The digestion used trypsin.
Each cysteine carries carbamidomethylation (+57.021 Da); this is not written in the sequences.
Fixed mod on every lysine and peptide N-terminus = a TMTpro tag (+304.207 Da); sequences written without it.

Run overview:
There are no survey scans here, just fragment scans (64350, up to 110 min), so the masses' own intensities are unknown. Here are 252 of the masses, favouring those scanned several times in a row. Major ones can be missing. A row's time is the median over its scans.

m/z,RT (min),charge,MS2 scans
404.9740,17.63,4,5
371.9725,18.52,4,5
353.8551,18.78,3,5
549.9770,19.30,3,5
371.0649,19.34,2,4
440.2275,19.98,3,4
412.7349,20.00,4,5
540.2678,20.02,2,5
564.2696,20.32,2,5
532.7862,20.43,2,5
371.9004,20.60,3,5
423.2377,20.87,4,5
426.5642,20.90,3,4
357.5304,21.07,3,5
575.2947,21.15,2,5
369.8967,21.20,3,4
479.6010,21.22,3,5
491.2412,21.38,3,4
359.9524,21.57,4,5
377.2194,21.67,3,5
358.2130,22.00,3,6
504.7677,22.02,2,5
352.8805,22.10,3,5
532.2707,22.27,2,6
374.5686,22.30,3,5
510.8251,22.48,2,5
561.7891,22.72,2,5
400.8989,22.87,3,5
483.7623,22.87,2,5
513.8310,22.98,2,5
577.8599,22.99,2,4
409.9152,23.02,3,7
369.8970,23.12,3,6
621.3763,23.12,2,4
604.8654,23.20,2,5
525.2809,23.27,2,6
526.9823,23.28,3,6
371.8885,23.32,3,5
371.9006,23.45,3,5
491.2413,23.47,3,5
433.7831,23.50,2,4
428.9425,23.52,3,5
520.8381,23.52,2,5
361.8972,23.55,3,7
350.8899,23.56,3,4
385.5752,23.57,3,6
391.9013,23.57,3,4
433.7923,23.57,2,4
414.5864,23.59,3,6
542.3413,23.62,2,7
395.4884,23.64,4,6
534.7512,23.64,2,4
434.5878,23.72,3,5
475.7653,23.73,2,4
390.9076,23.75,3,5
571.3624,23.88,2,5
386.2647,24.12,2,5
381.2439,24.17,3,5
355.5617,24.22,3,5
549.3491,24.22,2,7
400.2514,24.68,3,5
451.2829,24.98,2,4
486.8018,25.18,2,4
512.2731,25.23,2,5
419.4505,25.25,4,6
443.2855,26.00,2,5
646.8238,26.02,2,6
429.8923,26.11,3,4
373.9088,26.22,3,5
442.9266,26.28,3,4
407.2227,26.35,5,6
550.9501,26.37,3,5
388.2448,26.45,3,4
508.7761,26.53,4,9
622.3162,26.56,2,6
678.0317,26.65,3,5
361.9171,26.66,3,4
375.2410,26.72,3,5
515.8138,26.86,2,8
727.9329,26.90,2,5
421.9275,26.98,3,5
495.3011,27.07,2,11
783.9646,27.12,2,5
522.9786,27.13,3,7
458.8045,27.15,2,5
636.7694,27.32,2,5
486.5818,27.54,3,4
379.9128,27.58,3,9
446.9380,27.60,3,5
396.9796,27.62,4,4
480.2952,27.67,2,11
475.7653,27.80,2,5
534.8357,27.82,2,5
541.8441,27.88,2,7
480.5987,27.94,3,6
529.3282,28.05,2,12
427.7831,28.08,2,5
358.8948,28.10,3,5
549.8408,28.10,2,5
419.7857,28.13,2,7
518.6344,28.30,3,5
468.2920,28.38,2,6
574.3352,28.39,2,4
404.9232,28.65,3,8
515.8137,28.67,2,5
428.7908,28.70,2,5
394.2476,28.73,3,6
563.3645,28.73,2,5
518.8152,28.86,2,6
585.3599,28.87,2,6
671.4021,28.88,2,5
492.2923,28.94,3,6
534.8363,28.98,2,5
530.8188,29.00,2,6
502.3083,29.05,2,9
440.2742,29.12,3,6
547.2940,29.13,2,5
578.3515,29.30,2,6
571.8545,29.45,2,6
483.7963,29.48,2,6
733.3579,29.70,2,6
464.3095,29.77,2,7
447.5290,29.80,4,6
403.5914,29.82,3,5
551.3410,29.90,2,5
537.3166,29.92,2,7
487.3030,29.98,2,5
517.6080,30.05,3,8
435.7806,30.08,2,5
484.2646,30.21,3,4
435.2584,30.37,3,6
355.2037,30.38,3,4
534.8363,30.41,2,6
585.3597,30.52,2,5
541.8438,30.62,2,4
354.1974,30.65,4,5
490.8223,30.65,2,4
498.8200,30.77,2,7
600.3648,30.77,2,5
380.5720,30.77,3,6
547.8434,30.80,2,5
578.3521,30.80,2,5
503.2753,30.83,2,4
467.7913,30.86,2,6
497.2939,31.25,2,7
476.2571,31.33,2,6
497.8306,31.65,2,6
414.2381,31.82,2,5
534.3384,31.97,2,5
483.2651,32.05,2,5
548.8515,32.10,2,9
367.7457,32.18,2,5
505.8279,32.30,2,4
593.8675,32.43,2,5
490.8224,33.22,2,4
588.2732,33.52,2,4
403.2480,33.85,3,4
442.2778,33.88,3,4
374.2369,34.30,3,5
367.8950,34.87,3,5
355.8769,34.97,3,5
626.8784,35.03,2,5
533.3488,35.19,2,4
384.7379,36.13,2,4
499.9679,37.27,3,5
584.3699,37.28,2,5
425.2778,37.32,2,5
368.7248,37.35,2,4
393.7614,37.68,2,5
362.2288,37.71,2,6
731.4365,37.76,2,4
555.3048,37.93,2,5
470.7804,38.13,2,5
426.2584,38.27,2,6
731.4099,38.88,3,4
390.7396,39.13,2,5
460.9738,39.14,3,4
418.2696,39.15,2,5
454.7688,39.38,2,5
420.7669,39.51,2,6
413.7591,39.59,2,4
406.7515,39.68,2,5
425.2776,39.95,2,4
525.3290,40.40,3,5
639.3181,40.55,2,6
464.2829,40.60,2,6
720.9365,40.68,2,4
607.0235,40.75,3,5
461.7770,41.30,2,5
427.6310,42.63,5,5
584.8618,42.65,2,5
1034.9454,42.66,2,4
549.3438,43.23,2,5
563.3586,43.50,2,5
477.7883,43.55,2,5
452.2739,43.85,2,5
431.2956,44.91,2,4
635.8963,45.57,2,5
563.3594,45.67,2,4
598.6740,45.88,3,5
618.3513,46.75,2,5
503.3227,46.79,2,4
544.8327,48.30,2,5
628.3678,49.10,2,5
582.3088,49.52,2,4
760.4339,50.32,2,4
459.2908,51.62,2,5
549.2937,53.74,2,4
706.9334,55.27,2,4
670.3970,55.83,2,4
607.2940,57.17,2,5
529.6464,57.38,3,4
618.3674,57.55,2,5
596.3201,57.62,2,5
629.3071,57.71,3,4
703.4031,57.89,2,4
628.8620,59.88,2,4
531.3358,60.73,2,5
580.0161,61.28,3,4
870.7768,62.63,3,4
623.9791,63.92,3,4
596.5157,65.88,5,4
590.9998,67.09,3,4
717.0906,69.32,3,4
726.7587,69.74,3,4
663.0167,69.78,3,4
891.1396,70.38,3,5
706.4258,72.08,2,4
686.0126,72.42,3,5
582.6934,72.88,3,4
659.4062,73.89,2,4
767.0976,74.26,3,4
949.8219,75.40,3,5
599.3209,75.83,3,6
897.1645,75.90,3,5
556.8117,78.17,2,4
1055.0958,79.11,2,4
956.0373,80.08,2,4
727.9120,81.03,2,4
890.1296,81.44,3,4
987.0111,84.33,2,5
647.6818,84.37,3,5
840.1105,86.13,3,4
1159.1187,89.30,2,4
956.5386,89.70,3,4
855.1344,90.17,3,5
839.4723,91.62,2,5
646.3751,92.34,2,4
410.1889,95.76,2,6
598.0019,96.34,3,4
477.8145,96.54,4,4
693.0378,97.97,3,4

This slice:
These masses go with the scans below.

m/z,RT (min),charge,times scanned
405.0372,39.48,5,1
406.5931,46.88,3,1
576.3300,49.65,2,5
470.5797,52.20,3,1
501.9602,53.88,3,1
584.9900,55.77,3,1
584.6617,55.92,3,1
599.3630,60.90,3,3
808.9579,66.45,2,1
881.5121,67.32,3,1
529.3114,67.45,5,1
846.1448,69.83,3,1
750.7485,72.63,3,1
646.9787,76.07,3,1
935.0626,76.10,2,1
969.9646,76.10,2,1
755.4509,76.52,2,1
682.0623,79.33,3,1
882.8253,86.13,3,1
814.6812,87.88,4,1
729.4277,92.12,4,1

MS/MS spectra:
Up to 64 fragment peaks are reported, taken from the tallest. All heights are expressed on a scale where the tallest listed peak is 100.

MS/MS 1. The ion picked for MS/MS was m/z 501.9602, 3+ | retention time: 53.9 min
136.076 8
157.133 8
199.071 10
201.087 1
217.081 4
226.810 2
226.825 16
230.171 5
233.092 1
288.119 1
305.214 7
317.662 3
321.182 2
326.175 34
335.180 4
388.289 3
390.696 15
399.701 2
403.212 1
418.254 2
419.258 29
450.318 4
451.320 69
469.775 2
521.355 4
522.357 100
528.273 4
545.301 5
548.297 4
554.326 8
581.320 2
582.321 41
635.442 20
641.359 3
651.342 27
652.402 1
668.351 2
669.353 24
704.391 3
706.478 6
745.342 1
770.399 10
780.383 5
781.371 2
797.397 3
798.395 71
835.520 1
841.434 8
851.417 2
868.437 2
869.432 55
Assignment: NYSEALAK - confident, 99%
Assigned peaks: 451.32: y(1), 522.36: y(2), 635.44: y(3), 706.48: y(4), 835.52: y(5), 419.26: b(1), 582.32: b(2), 669.35: b(3), 798.40: b(4), 869.43: b(5), 651.34: b(3)-H2O, 780.38: b(4)-H2O, 781.37: b(4)-NH3, 851.42: b(5)-H2O, 554.33: a(2), 641.36: a(3), 770.40: a(4), 841.43: a(5), 199.07: internal SE-H2O, 201.09: internal EA, 217.08: internal SE, 288.12: internal SEA, 136.08: immonium Y, 305.21: tag ion

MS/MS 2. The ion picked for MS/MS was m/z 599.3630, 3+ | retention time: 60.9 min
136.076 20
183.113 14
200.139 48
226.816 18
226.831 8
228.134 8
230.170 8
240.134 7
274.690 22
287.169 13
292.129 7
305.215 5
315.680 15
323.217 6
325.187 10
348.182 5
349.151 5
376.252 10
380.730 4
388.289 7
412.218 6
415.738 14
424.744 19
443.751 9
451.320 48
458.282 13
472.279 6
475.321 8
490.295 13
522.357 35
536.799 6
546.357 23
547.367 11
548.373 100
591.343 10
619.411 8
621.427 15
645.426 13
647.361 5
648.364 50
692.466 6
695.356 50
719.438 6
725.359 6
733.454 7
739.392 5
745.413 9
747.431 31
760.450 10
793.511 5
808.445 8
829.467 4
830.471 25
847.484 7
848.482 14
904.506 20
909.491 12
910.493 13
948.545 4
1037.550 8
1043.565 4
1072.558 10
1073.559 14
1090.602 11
Assignment: AVAVDSGVTAVAK - confident, 99%
Assigned peaks: 451.32: y(1), 522.36: y(2), 621.43: y(3), 692.47: y(4), 793.51: y(5), 376.25: b(1), 475.32: b(2), 546.36: b(3), 645.43: b(4), 760.45: b(5), 847.48: b(6), 904.51: b(7), 829.47: b(6)-H2O, 305.22: tag ion

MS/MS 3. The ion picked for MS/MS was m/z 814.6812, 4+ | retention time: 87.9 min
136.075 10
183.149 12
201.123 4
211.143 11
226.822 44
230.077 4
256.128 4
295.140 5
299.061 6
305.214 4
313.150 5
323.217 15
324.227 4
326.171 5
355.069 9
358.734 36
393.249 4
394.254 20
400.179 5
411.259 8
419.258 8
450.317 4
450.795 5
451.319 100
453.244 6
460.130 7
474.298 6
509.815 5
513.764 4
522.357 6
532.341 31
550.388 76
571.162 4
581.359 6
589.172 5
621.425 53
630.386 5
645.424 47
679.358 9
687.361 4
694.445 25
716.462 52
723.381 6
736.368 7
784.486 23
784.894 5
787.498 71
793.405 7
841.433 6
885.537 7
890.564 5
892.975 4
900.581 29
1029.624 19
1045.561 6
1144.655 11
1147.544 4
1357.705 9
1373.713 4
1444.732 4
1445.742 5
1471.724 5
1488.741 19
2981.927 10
Assignment: NLIAALEDNDDPIISPAGSCTYAVK - confident, 99%
Assigned peaks: 451.32: y(1), 550.39: y(2), 621.43: y(3), 784.49: y(4), 885.54: y(5), 1045.56: y(6), 1357.71: y(10), 679.36: y(10)++, 1444.73: y(11), 419.26: b(1), 532.34: b(2), 645.42: b(3), 716.46: b(4), 787.50: b(5), 900.58: b(6), 1029.62: b(7), 1144.66: b(8), 1373.71: b(10), 1488.74: b(11), 1471.72: b(11)-NH3, 183.15: internal PI-CO, 201.12: internal IS, 211.14: internal PI, 230.08: internal DN, 256.13: internal SPA, 313.15: internal SPAG, 324.23: internal PII, 326.17: internal DPI, 411.26: internal PIIS, 460.13: internal DNDD, 136.08: immonium Y, 305.21: tag ion, 1445.74: y(11) isotope

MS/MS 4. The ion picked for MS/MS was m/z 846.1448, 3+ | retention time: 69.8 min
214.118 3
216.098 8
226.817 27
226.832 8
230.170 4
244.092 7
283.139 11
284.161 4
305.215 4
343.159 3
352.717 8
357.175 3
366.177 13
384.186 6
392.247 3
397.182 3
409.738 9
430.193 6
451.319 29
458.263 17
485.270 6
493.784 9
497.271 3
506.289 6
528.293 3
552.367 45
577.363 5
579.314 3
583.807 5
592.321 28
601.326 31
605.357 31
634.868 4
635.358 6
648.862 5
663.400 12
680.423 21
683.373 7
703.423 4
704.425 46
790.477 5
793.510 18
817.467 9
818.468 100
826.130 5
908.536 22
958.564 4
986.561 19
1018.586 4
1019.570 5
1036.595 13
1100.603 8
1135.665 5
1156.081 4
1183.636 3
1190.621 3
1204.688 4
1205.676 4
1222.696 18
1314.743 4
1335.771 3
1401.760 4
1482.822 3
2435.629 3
Assignment: SGGVVNPANTISVQDLQTK - confident, 99%
Assigned peaks: 451.32: y(1), 552.37: y(2), 680.42: y(3), 793.51: y(4), 908.54: y(5), 1036.60: y(6), 1135.67: y(7), 1222.70: y(8), 1335.77: y(9), 392.25: b(1), 506.29: b(3), 605.36: b(4), 704.43: b(5), 818.47: b(6), 986.56: b(8), 1100.60: b(9), 1314.74: b(11), 1401.76: b(12), 663.40: y(3)-NH3, 1018.59: y(6)-H2O, 1019.57: y(6)-NH3, 1204.69: y(8)-H2O, 1205.68: y(8)-NH3, 1183.64: b(10)-H2O, 1482.82: b(13)-H2O, 577.36: a(4), 790.48: a(6), 958.56: a(8), 214.12: internal VN, 216.10: internal NT, 244.09: internal QD, 283.14: internal NPA, 343.16: internal VQD, 357.18: internal QDL, 384.19: internal PANT, 397.18: internal NPAN, 430.19: internal SVQD, 497.27: internal PANTI, 305.22: tag ion

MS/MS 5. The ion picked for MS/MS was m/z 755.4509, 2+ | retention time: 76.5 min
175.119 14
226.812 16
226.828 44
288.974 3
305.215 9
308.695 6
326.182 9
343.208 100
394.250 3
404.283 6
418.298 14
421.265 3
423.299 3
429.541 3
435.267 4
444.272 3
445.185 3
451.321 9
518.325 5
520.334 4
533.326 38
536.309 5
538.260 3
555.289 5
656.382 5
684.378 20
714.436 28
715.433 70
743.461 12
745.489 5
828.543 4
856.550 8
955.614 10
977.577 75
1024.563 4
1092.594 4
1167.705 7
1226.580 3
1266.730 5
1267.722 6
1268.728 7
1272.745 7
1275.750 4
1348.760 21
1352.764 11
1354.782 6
Assignment: IDPILVPDPAR - confident, 99%
Assigned peaks: 175.12: y(1), 343.21: y(3), 555.29: y(5), 977.58: y(9), 1092.59: y(10), 418.30: b(1), 533.33: b(2), 743.46: b(4), 856.55: b(5), 955.61: b(6), 326.18: y(3)-NH3, 538.26: y(5)-NH3, 423.30: internal PILV, 305.22: tag ion

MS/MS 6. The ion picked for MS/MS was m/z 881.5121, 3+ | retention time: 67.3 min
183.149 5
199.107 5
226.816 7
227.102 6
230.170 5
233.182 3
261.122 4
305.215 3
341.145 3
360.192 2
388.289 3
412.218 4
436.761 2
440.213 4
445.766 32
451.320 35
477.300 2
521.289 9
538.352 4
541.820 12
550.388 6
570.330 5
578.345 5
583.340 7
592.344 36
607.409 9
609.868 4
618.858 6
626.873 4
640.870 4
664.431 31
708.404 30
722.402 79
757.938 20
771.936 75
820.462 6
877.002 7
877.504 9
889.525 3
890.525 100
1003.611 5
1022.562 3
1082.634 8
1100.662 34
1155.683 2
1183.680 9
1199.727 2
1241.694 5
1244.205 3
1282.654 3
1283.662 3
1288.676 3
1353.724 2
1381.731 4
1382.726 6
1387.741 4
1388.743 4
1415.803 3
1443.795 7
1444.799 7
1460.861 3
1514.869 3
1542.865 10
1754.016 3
Assignment: TDKETPYVPIPEGGVK - confident, 99%
Assigned peaks: 451.32: y(1), 550.39: y(2), 607.41: y(3), 664.43: y(4), 890.53: y(6), 445.77: y(6)++, 1003.61: y(7), 1100.66: y(8), 1199.73: y(9), 521.29: b(2), 477.30: b(3)++, 1082.63: b(4), 541.82: b(4)++, 1183.68: b(5), 592.34: b(5)++, 640.87: b(6)++, 1443.80: b(7), 722.40: b(7)++, 1542.87: b(8), 771.94: b(8)++, 820.46: b(9)++, 877.00: b(10)++, 436.76: y(6)-H2O++, 583.34: b(5)-H2O++, 1155.68: a(5), 1415.80: a(7), 1514.87: a(8), 199.11: internal TP, 227.10: internal PE, 261.12: internal PY, 341.15: internal PEGG, 360.19: internal PYV, 440.21: internal PEGGV, 570.33: internal PYVPI, 305.22: tag ion, 877.50: b(10)++ isotope, 1444.80: b(7) isotope

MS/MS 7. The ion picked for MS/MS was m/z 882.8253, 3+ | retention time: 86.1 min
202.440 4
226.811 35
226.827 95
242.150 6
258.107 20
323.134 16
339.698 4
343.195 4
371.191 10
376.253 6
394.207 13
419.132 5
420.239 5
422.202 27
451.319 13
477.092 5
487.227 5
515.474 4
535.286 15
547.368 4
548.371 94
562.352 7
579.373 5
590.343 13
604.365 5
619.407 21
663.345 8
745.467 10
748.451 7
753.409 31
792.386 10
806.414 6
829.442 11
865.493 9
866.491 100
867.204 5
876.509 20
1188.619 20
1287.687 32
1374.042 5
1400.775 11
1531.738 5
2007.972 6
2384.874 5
Assignment: DGIYLPE(-18.01)GGVIQEIGAEAPK - probable, 85%
Assigned peaks: 451.32: y(1), 548.37: y(2), 619.41: y(3), 748.45: y(4), 876.51: y(6), 420.24: b(1), 590.34: b(3), 753.41: b(4), 866.49: b(5), 1188.62: b(9), 1287.69: b(10), 1400.78: b(11), 562.35: a(3), 242.15: internal IQ, 258.11: internal QE, 323.13: internal PE(-18.01)GG, 371.19: internal IQE, 422.20: internal PE(-18.01)GGV, 535.29: internal PE(-18.01)GGVI

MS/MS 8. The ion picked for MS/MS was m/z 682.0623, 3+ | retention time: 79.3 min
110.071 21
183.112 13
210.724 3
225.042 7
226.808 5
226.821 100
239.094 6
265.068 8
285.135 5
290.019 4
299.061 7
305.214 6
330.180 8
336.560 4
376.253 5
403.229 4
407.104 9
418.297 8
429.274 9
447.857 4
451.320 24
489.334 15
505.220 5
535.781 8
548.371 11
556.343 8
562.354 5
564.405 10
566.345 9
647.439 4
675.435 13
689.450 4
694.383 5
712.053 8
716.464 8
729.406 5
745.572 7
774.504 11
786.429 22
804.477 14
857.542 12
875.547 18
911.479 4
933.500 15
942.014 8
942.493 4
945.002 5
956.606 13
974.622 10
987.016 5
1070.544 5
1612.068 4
Assignment: ISGLVTVHFGYDK - confident, 99%
Assigned peaks: 451.32: y(1), 566.35: y(2), 729.41: y(3), 786.43: y(4), 933.50: y(5), 535.78: y(6)++, 418.30: b(1), 562.35: b(3), 675.44: b(4), 774.50: b(5), 875.55: b(6), 974.62: b(7), 556.34: b(8)++, 857.54: b(6)-H2O, 956.61: b(7)-H2O, 647.44: a(4), 505.22: internal HFGY, 110.07: immonium H, 305.21: tag ion

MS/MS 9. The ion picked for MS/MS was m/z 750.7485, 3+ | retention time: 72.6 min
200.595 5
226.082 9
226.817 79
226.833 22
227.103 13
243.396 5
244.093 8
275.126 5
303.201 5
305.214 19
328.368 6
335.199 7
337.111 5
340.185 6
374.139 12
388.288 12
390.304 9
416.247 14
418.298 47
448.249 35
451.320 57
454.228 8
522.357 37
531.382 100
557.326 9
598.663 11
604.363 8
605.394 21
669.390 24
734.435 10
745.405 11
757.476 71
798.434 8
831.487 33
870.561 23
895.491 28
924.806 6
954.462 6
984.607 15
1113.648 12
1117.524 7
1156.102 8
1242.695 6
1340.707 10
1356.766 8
Assignment: ILPELNEQNPEM(+15.99)AK - confident, 99%
Assigned peaks: 451.32: y(1), 522.36: y(2), 669.39: y(3), 335.20: y(3)++, 798.43: y(4), 895.49: y(5), 448.25: y(5)++, 418.30: b(1), 531.38: b(2), 757.48: b(4), 870.56: b(5), 984.61: b(6), 1113.65: b(7), 605.39: y(3)-CH4SO, 303.20: y(3)-CH4SO++, 734.44: y(4)-CH4SO, 831.49: y(5)-CH4SO, 416.25: y(5)-CH4SO++, 390.30: a(1), 226.08: internal NE-H2O, 227.10: internal PE, 244.09: internal NE, 340.19: internal LPE, 374.14: internal PEM(+15.99), 454.23: internal PELN, 305.21: tag ion

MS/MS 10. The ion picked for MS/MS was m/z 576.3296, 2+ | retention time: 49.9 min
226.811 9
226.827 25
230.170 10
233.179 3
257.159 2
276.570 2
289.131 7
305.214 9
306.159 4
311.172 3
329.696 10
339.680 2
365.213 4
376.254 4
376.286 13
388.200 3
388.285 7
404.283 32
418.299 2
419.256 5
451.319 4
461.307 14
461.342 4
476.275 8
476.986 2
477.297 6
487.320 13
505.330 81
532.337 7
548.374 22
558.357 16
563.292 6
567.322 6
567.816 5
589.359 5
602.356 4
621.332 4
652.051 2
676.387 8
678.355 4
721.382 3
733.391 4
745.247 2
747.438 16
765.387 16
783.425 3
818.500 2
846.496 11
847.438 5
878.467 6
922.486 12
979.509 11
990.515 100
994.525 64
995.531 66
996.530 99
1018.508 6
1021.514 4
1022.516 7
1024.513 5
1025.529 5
Assignment: GNISAVMR - likely, 75%; or NMAGSLVR - unlikely, 5%
Different peptides fit this precursor.
Assigned peaks under the best match: 306.16: y(2), 563.29: y(5), 476.28: b(2), 589.36: b(3), 676.39: b(4), 846.50: b(6), 289.13: y(2)-NH3, 388.20: y(3)-NH3, 818.50: a(6), 567.32: parent-H2O++, 567.82: parent-NH3++, 305.21: tag ion

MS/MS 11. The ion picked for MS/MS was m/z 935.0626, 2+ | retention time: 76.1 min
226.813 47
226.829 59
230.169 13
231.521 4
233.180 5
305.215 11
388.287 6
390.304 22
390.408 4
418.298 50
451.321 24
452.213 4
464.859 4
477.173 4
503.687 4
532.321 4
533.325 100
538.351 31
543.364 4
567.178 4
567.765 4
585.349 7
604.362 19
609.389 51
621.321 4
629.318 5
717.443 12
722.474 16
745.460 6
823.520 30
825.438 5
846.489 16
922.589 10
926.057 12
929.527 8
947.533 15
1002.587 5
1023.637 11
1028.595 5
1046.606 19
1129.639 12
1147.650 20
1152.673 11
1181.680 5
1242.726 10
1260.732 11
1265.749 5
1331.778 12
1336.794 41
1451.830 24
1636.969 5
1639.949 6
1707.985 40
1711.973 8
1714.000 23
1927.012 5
Assignment: IN(+0.98)ALETVTIASK - confident, 99%
Assigned peaks: 451.32: y(1), 538.35: y(2), 609.39: y(3), 722.47: y(4), 823.52: y(5), 922.59: y(6), 1023.64: y(7), 1152.67: y(8), 1265.75: y(9), 1336.79: y(10), 1451.83: y(11), 418.30: b(1), 533.33: b(2), 604.36: b(3), 717.44: b(4), 846.49: b(5), 947.53: b(6), 1046.61: b(7), 1147.65: b(8), 1260.73: b(9), 1331.78: b(10), 929.53: b(6)-H2O, 1028.60: b(7)-H2O, 1129.64: b(8)-H2O, 1242.73: b(9)-H2O, 390.30: a(1), 926.06: parent-H2O++, 305.22: tag ion

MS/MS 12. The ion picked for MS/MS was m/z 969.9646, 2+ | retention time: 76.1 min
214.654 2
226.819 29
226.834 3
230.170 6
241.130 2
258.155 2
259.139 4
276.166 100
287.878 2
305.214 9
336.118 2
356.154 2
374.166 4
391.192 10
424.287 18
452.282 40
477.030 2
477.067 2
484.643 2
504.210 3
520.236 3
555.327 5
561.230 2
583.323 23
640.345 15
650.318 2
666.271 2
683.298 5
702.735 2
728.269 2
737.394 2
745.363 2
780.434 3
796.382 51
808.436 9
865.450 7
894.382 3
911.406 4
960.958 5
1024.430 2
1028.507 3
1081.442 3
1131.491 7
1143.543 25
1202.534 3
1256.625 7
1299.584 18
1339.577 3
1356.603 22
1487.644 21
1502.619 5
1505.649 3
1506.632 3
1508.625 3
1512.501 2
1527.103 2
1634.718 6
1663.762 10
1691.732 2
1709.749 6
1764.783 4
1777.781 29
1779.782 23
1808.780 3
Assignment: FMGPAGYDLYEDTR - confident, 99%
Assigned peaks: 276.17: y(2), 391.19: y(3), 520.24: y(4), 683.30: y(5), 796.38: y(6), 911.41: y(7), 1131.49: y(9), 1202.53: y(10), 1299.58: y(11), 1356.60: y(12), 1487.64: y(13), 452.28: b(1), 583.32: b(2), 640.35: b(3), 737.39: b(4), 808.44: b(5), 865.45: b(6), 1028.51: b(7), 1143.54: b(8), 1256.63: b(9), 1663.76: b(12), 258.16: y(2)-H2O, 259.14: y(2)-NH3, 374.17: y(3)-NH3, 666.27: y(5)-NH3, 894.38: y(7)-NH3, 1339.58: y(12)-NH3, 424.29: a(1), 555.33: a(2), 780.43: a(5), 960.96: parent-H2O++, 336.12: internal GYD, 504.21: internal PAGYD, 305.21: tag ion

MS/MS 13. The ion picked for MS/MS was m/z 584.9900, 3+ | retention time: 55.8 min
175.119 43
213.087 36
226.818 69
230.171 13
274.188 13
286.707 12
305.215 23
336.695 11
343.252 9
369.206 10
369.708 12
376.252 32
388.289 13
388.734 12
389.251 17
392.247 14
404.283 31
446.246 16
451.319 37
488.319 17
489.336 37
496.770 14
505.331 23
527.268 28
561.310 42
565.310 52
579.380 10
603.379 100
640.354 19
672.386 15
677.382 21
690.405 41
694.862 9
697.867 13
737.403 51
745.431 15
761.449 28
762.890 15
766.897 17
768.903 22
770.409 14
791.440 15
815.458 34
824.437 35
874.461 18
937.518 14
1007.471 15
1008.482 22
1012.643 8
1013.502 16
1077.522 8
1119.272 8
Assignment: AINPDLSPINTHR selected as M+1 - probable, 85%
Assigned peaks: 175.12: y(1), 527.27: y(4), 640.35: y(5), 737.40: y(6), 369.21: y(6)++, 824.44: y(7), 937.52: y(8), 376.25: b(1), 489.34: b(2), 603.38: b(3), 815.46: b(5), 305.22: tag ion, 369.71: y(6)++ isotope

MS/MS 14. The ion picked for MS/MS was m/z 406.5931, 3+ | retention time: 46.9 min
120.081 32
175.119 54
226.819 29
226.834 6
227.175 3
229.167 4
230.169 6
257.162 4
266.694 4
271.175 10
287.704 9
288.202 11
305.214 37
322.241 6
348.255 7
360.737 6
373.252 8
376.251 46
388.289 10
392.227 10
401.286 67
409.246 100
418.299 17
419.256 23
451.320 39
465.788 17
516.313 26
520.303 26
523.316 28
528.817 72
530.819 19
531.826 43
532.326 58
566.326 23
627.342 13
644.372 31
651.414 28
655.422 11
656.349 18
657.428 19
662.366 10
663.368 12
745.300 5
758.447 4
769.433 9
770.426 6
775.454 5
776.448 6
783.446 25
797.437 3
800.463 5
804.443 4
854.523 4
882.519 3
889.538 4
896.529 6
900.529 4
Assignment: IRQDIIR - confident, 99%
Assigned peaks: 175.12: y(1), 288.20: y(2), 401.29: y(3), 516.31: y(4), 644.37: y(5), 418.30: b(1), 287.70: b(2)++, 409.25: b(4)++, 465.79: b(5)++, 271.18: y(2)-NH3, 627.34: y(5)-NH3, 783.45: y(6)-NH3, 392.23: y(6)-NH3++, 305.21: tag ion

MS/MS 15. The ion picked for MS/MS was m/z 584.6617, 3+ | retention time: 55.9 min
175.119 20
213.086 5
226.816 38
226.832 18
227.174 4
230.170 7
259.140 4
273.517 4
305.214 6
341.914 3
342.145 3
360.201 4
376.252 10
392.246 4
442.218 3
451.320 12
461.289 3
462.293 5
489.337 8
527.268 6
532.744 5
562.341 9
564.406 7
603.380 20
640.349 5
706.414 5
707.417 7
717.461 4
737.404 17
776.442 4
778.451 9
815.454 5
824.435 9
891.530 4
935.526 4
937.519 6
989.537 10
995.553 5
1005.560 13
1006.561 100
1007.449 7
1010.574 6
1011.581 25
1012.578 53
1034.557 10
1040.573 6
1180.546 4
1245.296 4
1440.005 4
Assignment: AINPDLSPINTHR - confident, 99%
Assigned peaks: 175.12: y(1), 527.27: y(4), 640.35: y(5), 737.40: y(6), 824.44: y(7), 937.52: y(8), 376.25: b(1), 489.34: b(2), 603.38: b(3), 815.45: b(5), 360.20: y(6)-H2O++, 305.21: tag ion

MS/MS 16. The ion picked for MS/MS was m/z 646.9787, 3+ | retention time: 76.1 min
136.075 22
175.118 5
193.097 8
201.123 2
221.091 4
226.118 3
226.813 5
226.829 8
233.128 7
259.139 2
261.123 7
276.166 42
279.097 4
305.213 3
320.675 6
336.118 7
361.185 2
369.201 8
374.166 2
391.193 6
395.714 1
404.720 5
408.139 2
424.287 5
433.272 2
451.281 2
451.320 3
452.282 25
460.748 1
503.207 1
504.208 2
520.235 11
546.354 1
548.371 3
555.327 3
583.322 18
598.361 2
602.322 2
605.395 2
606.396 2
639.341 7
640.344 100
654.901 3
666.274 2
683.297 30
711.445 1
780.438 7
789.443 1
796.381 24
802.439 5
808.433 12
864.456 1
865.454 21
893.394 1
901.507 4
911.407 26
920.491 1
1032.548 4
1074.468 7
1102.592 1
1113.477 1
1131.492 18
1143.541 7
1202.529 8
Same neutral mass as scan 12, in a different charge state and at about the same time. The peaks in common include that scan's y(2), y(3), y(4), y(5), y(6), y(7), y(9) and y(10).
Assignment: FMGPAGYDLYEDTR - confident, 99%
Assigned peaks: 175.12: y(1), 276.17: y(2), 391.19: y(3), 520.24: y(4), 683.30: y(5), 796.38: y(6), 911.41: y(7), 1074.47: y(8), 1131.49: y(9), 1202.53: y(10), 452.28: b(1), 583.32: b(2), 640.34: b(3), 808.43: b(5), 865.45: b(6), 1143.54: b(8), 259.14: y(2)-NH3, 374.17: y(3)-NH3, 503.21: y(4)-NH3, 666.27: y(5)-NH3, 893.39: y(7)-H2O, 1113.48: y(9)-H2O, 424.29: a(1), 555.33: a(2), 780.44: a(5), 193.10: internal GY-CO, 221.09: internal GY, 226.12: internal GPA, 279.10: internal YD, 336.12: internal GYD, 408.14: internal YED, 504.21: internal PAGYD, 136.08: immonium Y, 305.21: tag ion

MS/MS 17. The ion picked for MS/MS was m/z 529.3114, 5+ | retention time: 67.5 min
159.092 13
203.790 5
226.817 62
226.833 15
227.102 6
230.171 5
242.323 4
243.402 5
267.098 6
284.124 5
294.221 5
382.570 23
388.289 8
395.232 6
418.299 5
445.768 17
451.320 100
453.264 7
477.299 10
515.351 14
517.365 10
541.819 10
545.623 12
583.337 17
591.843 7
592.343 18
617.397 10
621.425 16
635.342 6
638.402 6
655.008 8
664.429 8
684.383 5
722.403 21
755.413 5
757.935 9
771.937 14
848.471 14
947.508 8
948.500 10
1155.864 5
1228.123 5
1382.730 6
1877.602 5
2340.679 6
The same neutral mass as scan 6, in a different charge state and at about the same time. The peaks in common include scan 6's b(3)++, b(4)++, b(5)++, b(7)++, b(8)++, y(1), y(4) and y(6)++.
Assignment: TDKETPYVPIPEGGVK - confident, 99%
Assigned peaks: 451.32: y(1), 664.43: y(4), 445.77: y(6)++, 477.30: b(3)++, 541.82: b(4)++, 592.34: b(5)++, 722.40: b(7)++, 771.94: b(8)++, 583.34: b(5)-H2O++, 284.12: internal PEG

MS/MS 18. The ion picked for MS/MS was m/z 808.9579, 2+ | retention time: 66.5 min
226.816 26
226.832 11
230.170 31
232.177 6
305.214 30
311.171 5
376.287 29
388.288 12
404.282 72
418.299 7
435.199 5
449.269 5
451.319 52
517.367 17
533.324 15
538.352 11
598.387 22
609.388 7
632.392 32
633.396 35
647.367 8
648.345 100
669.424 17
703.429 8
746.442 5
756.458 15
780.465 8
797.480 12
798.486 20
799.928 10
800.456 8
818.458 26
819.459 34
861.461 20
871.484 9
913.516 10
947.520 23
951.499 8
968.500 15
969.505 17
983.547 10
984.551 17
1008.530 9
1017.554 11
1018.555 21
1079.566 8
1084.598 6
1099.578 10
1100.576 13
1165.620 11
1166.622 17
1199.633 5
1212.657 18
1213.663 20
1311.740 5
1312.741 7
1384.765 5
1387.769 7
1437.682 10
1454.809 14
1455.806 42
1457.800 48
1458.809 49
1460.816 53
Assignment: LDNVDFASK - confident, 99%
Assigned peaks: 451.32: y(1), 538.35: y(2), 609.39: y(3), 756.46: y(4), 871.48: y(5), 1084.60: y(7), 1199.63: y(8), 418.30: b(1), 533.32: b(2), 647.37: b(3), 746.44: b(4), 861.46: b(5), 1008.53: b(6), 1079.57: b(7), 800.46: parent-NH3++, 305.21: tag ion
Likely also present: VIDADQAFK [z=2] - 517.37: b(2), 598.39: y(2), 632.39: b(3), 669.42: y(3), 703.43: b(4), 797.48: y(4), 818.46: b(5), 983.55: y(6), 1017.55: b(7)

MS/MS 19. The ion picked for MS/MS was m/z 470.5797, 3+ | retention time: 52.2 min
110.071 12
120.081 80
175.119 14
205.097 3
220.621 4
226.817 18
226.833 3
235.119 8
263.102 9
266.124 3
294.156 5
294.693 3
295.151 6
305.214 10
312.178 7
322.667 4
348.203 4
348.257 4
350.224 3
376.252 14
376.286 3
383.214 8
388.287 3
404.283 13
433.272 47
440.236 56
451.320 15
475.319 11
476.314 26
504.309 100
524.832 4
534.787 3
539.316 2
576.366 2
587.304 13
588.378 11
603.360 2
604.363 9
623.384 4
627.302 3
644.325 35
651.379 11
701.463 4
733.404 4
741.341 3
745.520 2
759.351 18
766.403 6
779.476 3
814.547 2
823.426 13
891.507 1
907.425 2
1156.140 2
Assignment: AGAFDGFGAHR - confident, 99%
Assigned peaks: 175.12: y(1), 312.18: y(2), 383.21: y(3), 440.24: y(4), 220.62: y(4)++, 587.30: y(5), 294.16: y(5)++, 644.33: y(6), 322.67: y(6)++, 759.35: y(7), 376.25: b(1), 433.27: b(2), 504.31: b(3), 651.38: b(4), 766.40: b(5), 823.43: b(6), 295.15: y(2)-NH3, 627.30: y(6)-NH3, 741.34: y(7)-H2O, 348.26: a(1), 476.31: a(3), 623.38: a(4), 205.10: internal GF, 263.10: internal FD, 266.12: internal GAH, 110.07: immonium H, 120.08: immonium F, 305.21: tag ion
Likely also present: VAEETPHLIHK [z=4] - 451.32: y(1), 475.32: b(2), 588.38: y(2), 604.36: b(3), 701.46: y(3), 733.40: b(4), 814.55: y(4)

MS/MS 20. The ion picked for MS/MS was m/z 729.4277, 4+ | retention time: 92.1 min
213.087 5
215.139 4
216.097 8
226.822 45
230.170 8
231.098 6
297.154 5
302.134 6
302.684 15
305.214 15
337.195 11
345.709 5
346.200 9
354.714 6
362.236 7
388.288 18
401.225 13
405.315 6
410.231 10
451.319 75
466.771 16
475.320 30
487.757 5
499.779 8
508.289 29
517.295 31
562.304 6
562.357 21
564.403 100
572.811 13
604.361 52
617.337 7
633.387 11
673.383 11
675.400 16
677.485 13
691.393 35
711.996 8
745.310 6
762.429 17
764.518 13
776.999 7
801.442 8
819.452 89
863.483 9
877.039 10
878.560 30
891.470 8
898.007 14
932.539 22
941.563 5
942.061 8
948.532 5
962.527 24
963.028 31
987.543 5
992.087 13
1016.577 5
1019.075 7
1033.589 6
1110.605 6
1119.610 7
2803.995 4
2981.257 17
Assignment: GIESQITEAEKEINSILK - confident, 99%
Assigned peaks: 451.32: y(1), 564.40: y(2), 677.49: y(3), 764.52: y(4), 878.56: y(5), 777.00: y(8)++, 877.04: y(10)++, 941.56: y(11)++, 992.09: y(12)++, 362.24: b(1), 475.32: b(2), 604.36: b(3), 691.39: b(4), 819.45: b(5), 932.54: b(6), 1033.59: b(7), 898.01: b(11)++, 962.53: b(12)++, 1019.08: b(13)++, 1119.61: b(15)++, 673.38: b(4)-H2O, 801.44: b(5)-H2O, 1110.61: b(15)-H2O++, 213.09: internal TE-H2O, 215.14: internal IT, 216.10: internal SQ, 231.10: internal TE, 302.13: internal TEA, 633.39: internal AEK, 762.43: internal EAEK, 305.21: tag ion, 942.06: y(11)++ isotope, 963.03: b(12)++ isotope

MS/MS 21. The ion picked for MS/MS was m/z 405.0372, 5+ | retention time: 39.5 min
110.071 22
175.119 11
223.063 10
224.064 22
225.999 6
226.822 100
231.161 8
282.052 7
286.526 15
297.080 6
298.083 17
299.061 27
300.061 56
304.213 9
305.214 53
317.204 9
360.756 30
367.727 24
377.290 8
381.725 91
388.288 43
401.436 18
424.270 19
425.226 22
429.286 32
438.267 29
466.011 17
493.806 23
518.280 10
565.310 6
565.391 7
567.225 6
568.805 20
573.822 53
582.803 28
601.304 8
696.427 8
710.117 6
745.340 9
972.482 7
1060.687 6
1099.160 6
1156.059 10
Assignment: RTAEICEHLKR - confident, 99%
Assigned peaks: 175.12: y(1), 304.21: y(2)++, 360.76: y(3)++, 429.29: y(4)++, 286.53: y(4)+++, 493.81: y(5)++, 573.82: y(6)++, 231.16: b(1)++, 317.20: b(3)++, 381.73: b(4)++, 438.27: b(5)++, 518.28: b(6)++, 582.80: b(7)++, 565.31: y(6)-NH3++, 401.44: parent-H2O^5, 110.07: immonium H, 305.21: tag ion

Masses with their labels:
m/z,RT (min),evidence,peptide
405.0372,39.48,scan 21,RTAEICEHLKR
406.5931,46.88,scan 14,IRQDIIR
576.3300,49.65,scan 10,GNISAVMR (uncertain)
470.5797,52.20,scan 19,AGAFDGFGAHR
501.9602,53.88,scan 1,NYSEALAK
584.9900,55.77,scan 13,AINPDLSPINTHR selected as M+1
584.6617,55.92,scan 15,AINPDLSPINTHR
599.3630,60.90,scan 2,AVAVDSGVTAVAK
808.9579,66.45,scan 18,LDNVDFASK
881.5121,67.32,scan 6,TDKETPYVPIPEGGVK
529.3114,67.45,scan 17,TDKETPYVPIPEGGVK
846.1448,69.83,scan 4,SGGVVNPANTISVQDLQTK
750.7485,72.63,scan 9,ILPELNEQNPEM(+15.99)AK
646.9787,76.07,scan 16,FMGPAGYDLYEDTR
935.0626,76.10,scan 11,IN(+0.98)ALETVTIASK
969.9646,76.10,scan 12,FMGPAGYDLYEDTR
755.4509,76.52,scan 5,IDPILVPDPAR
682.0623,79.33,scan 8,ISGLVTVHFGYDK
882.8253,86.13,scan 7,DGIYLPE(-18.01)GGVIQEIGAEAPK
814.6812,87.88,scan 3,NLIAALEDNDDPIISPAGSCTYAVK
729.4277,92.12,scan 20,GIESQITEAEKEINSILK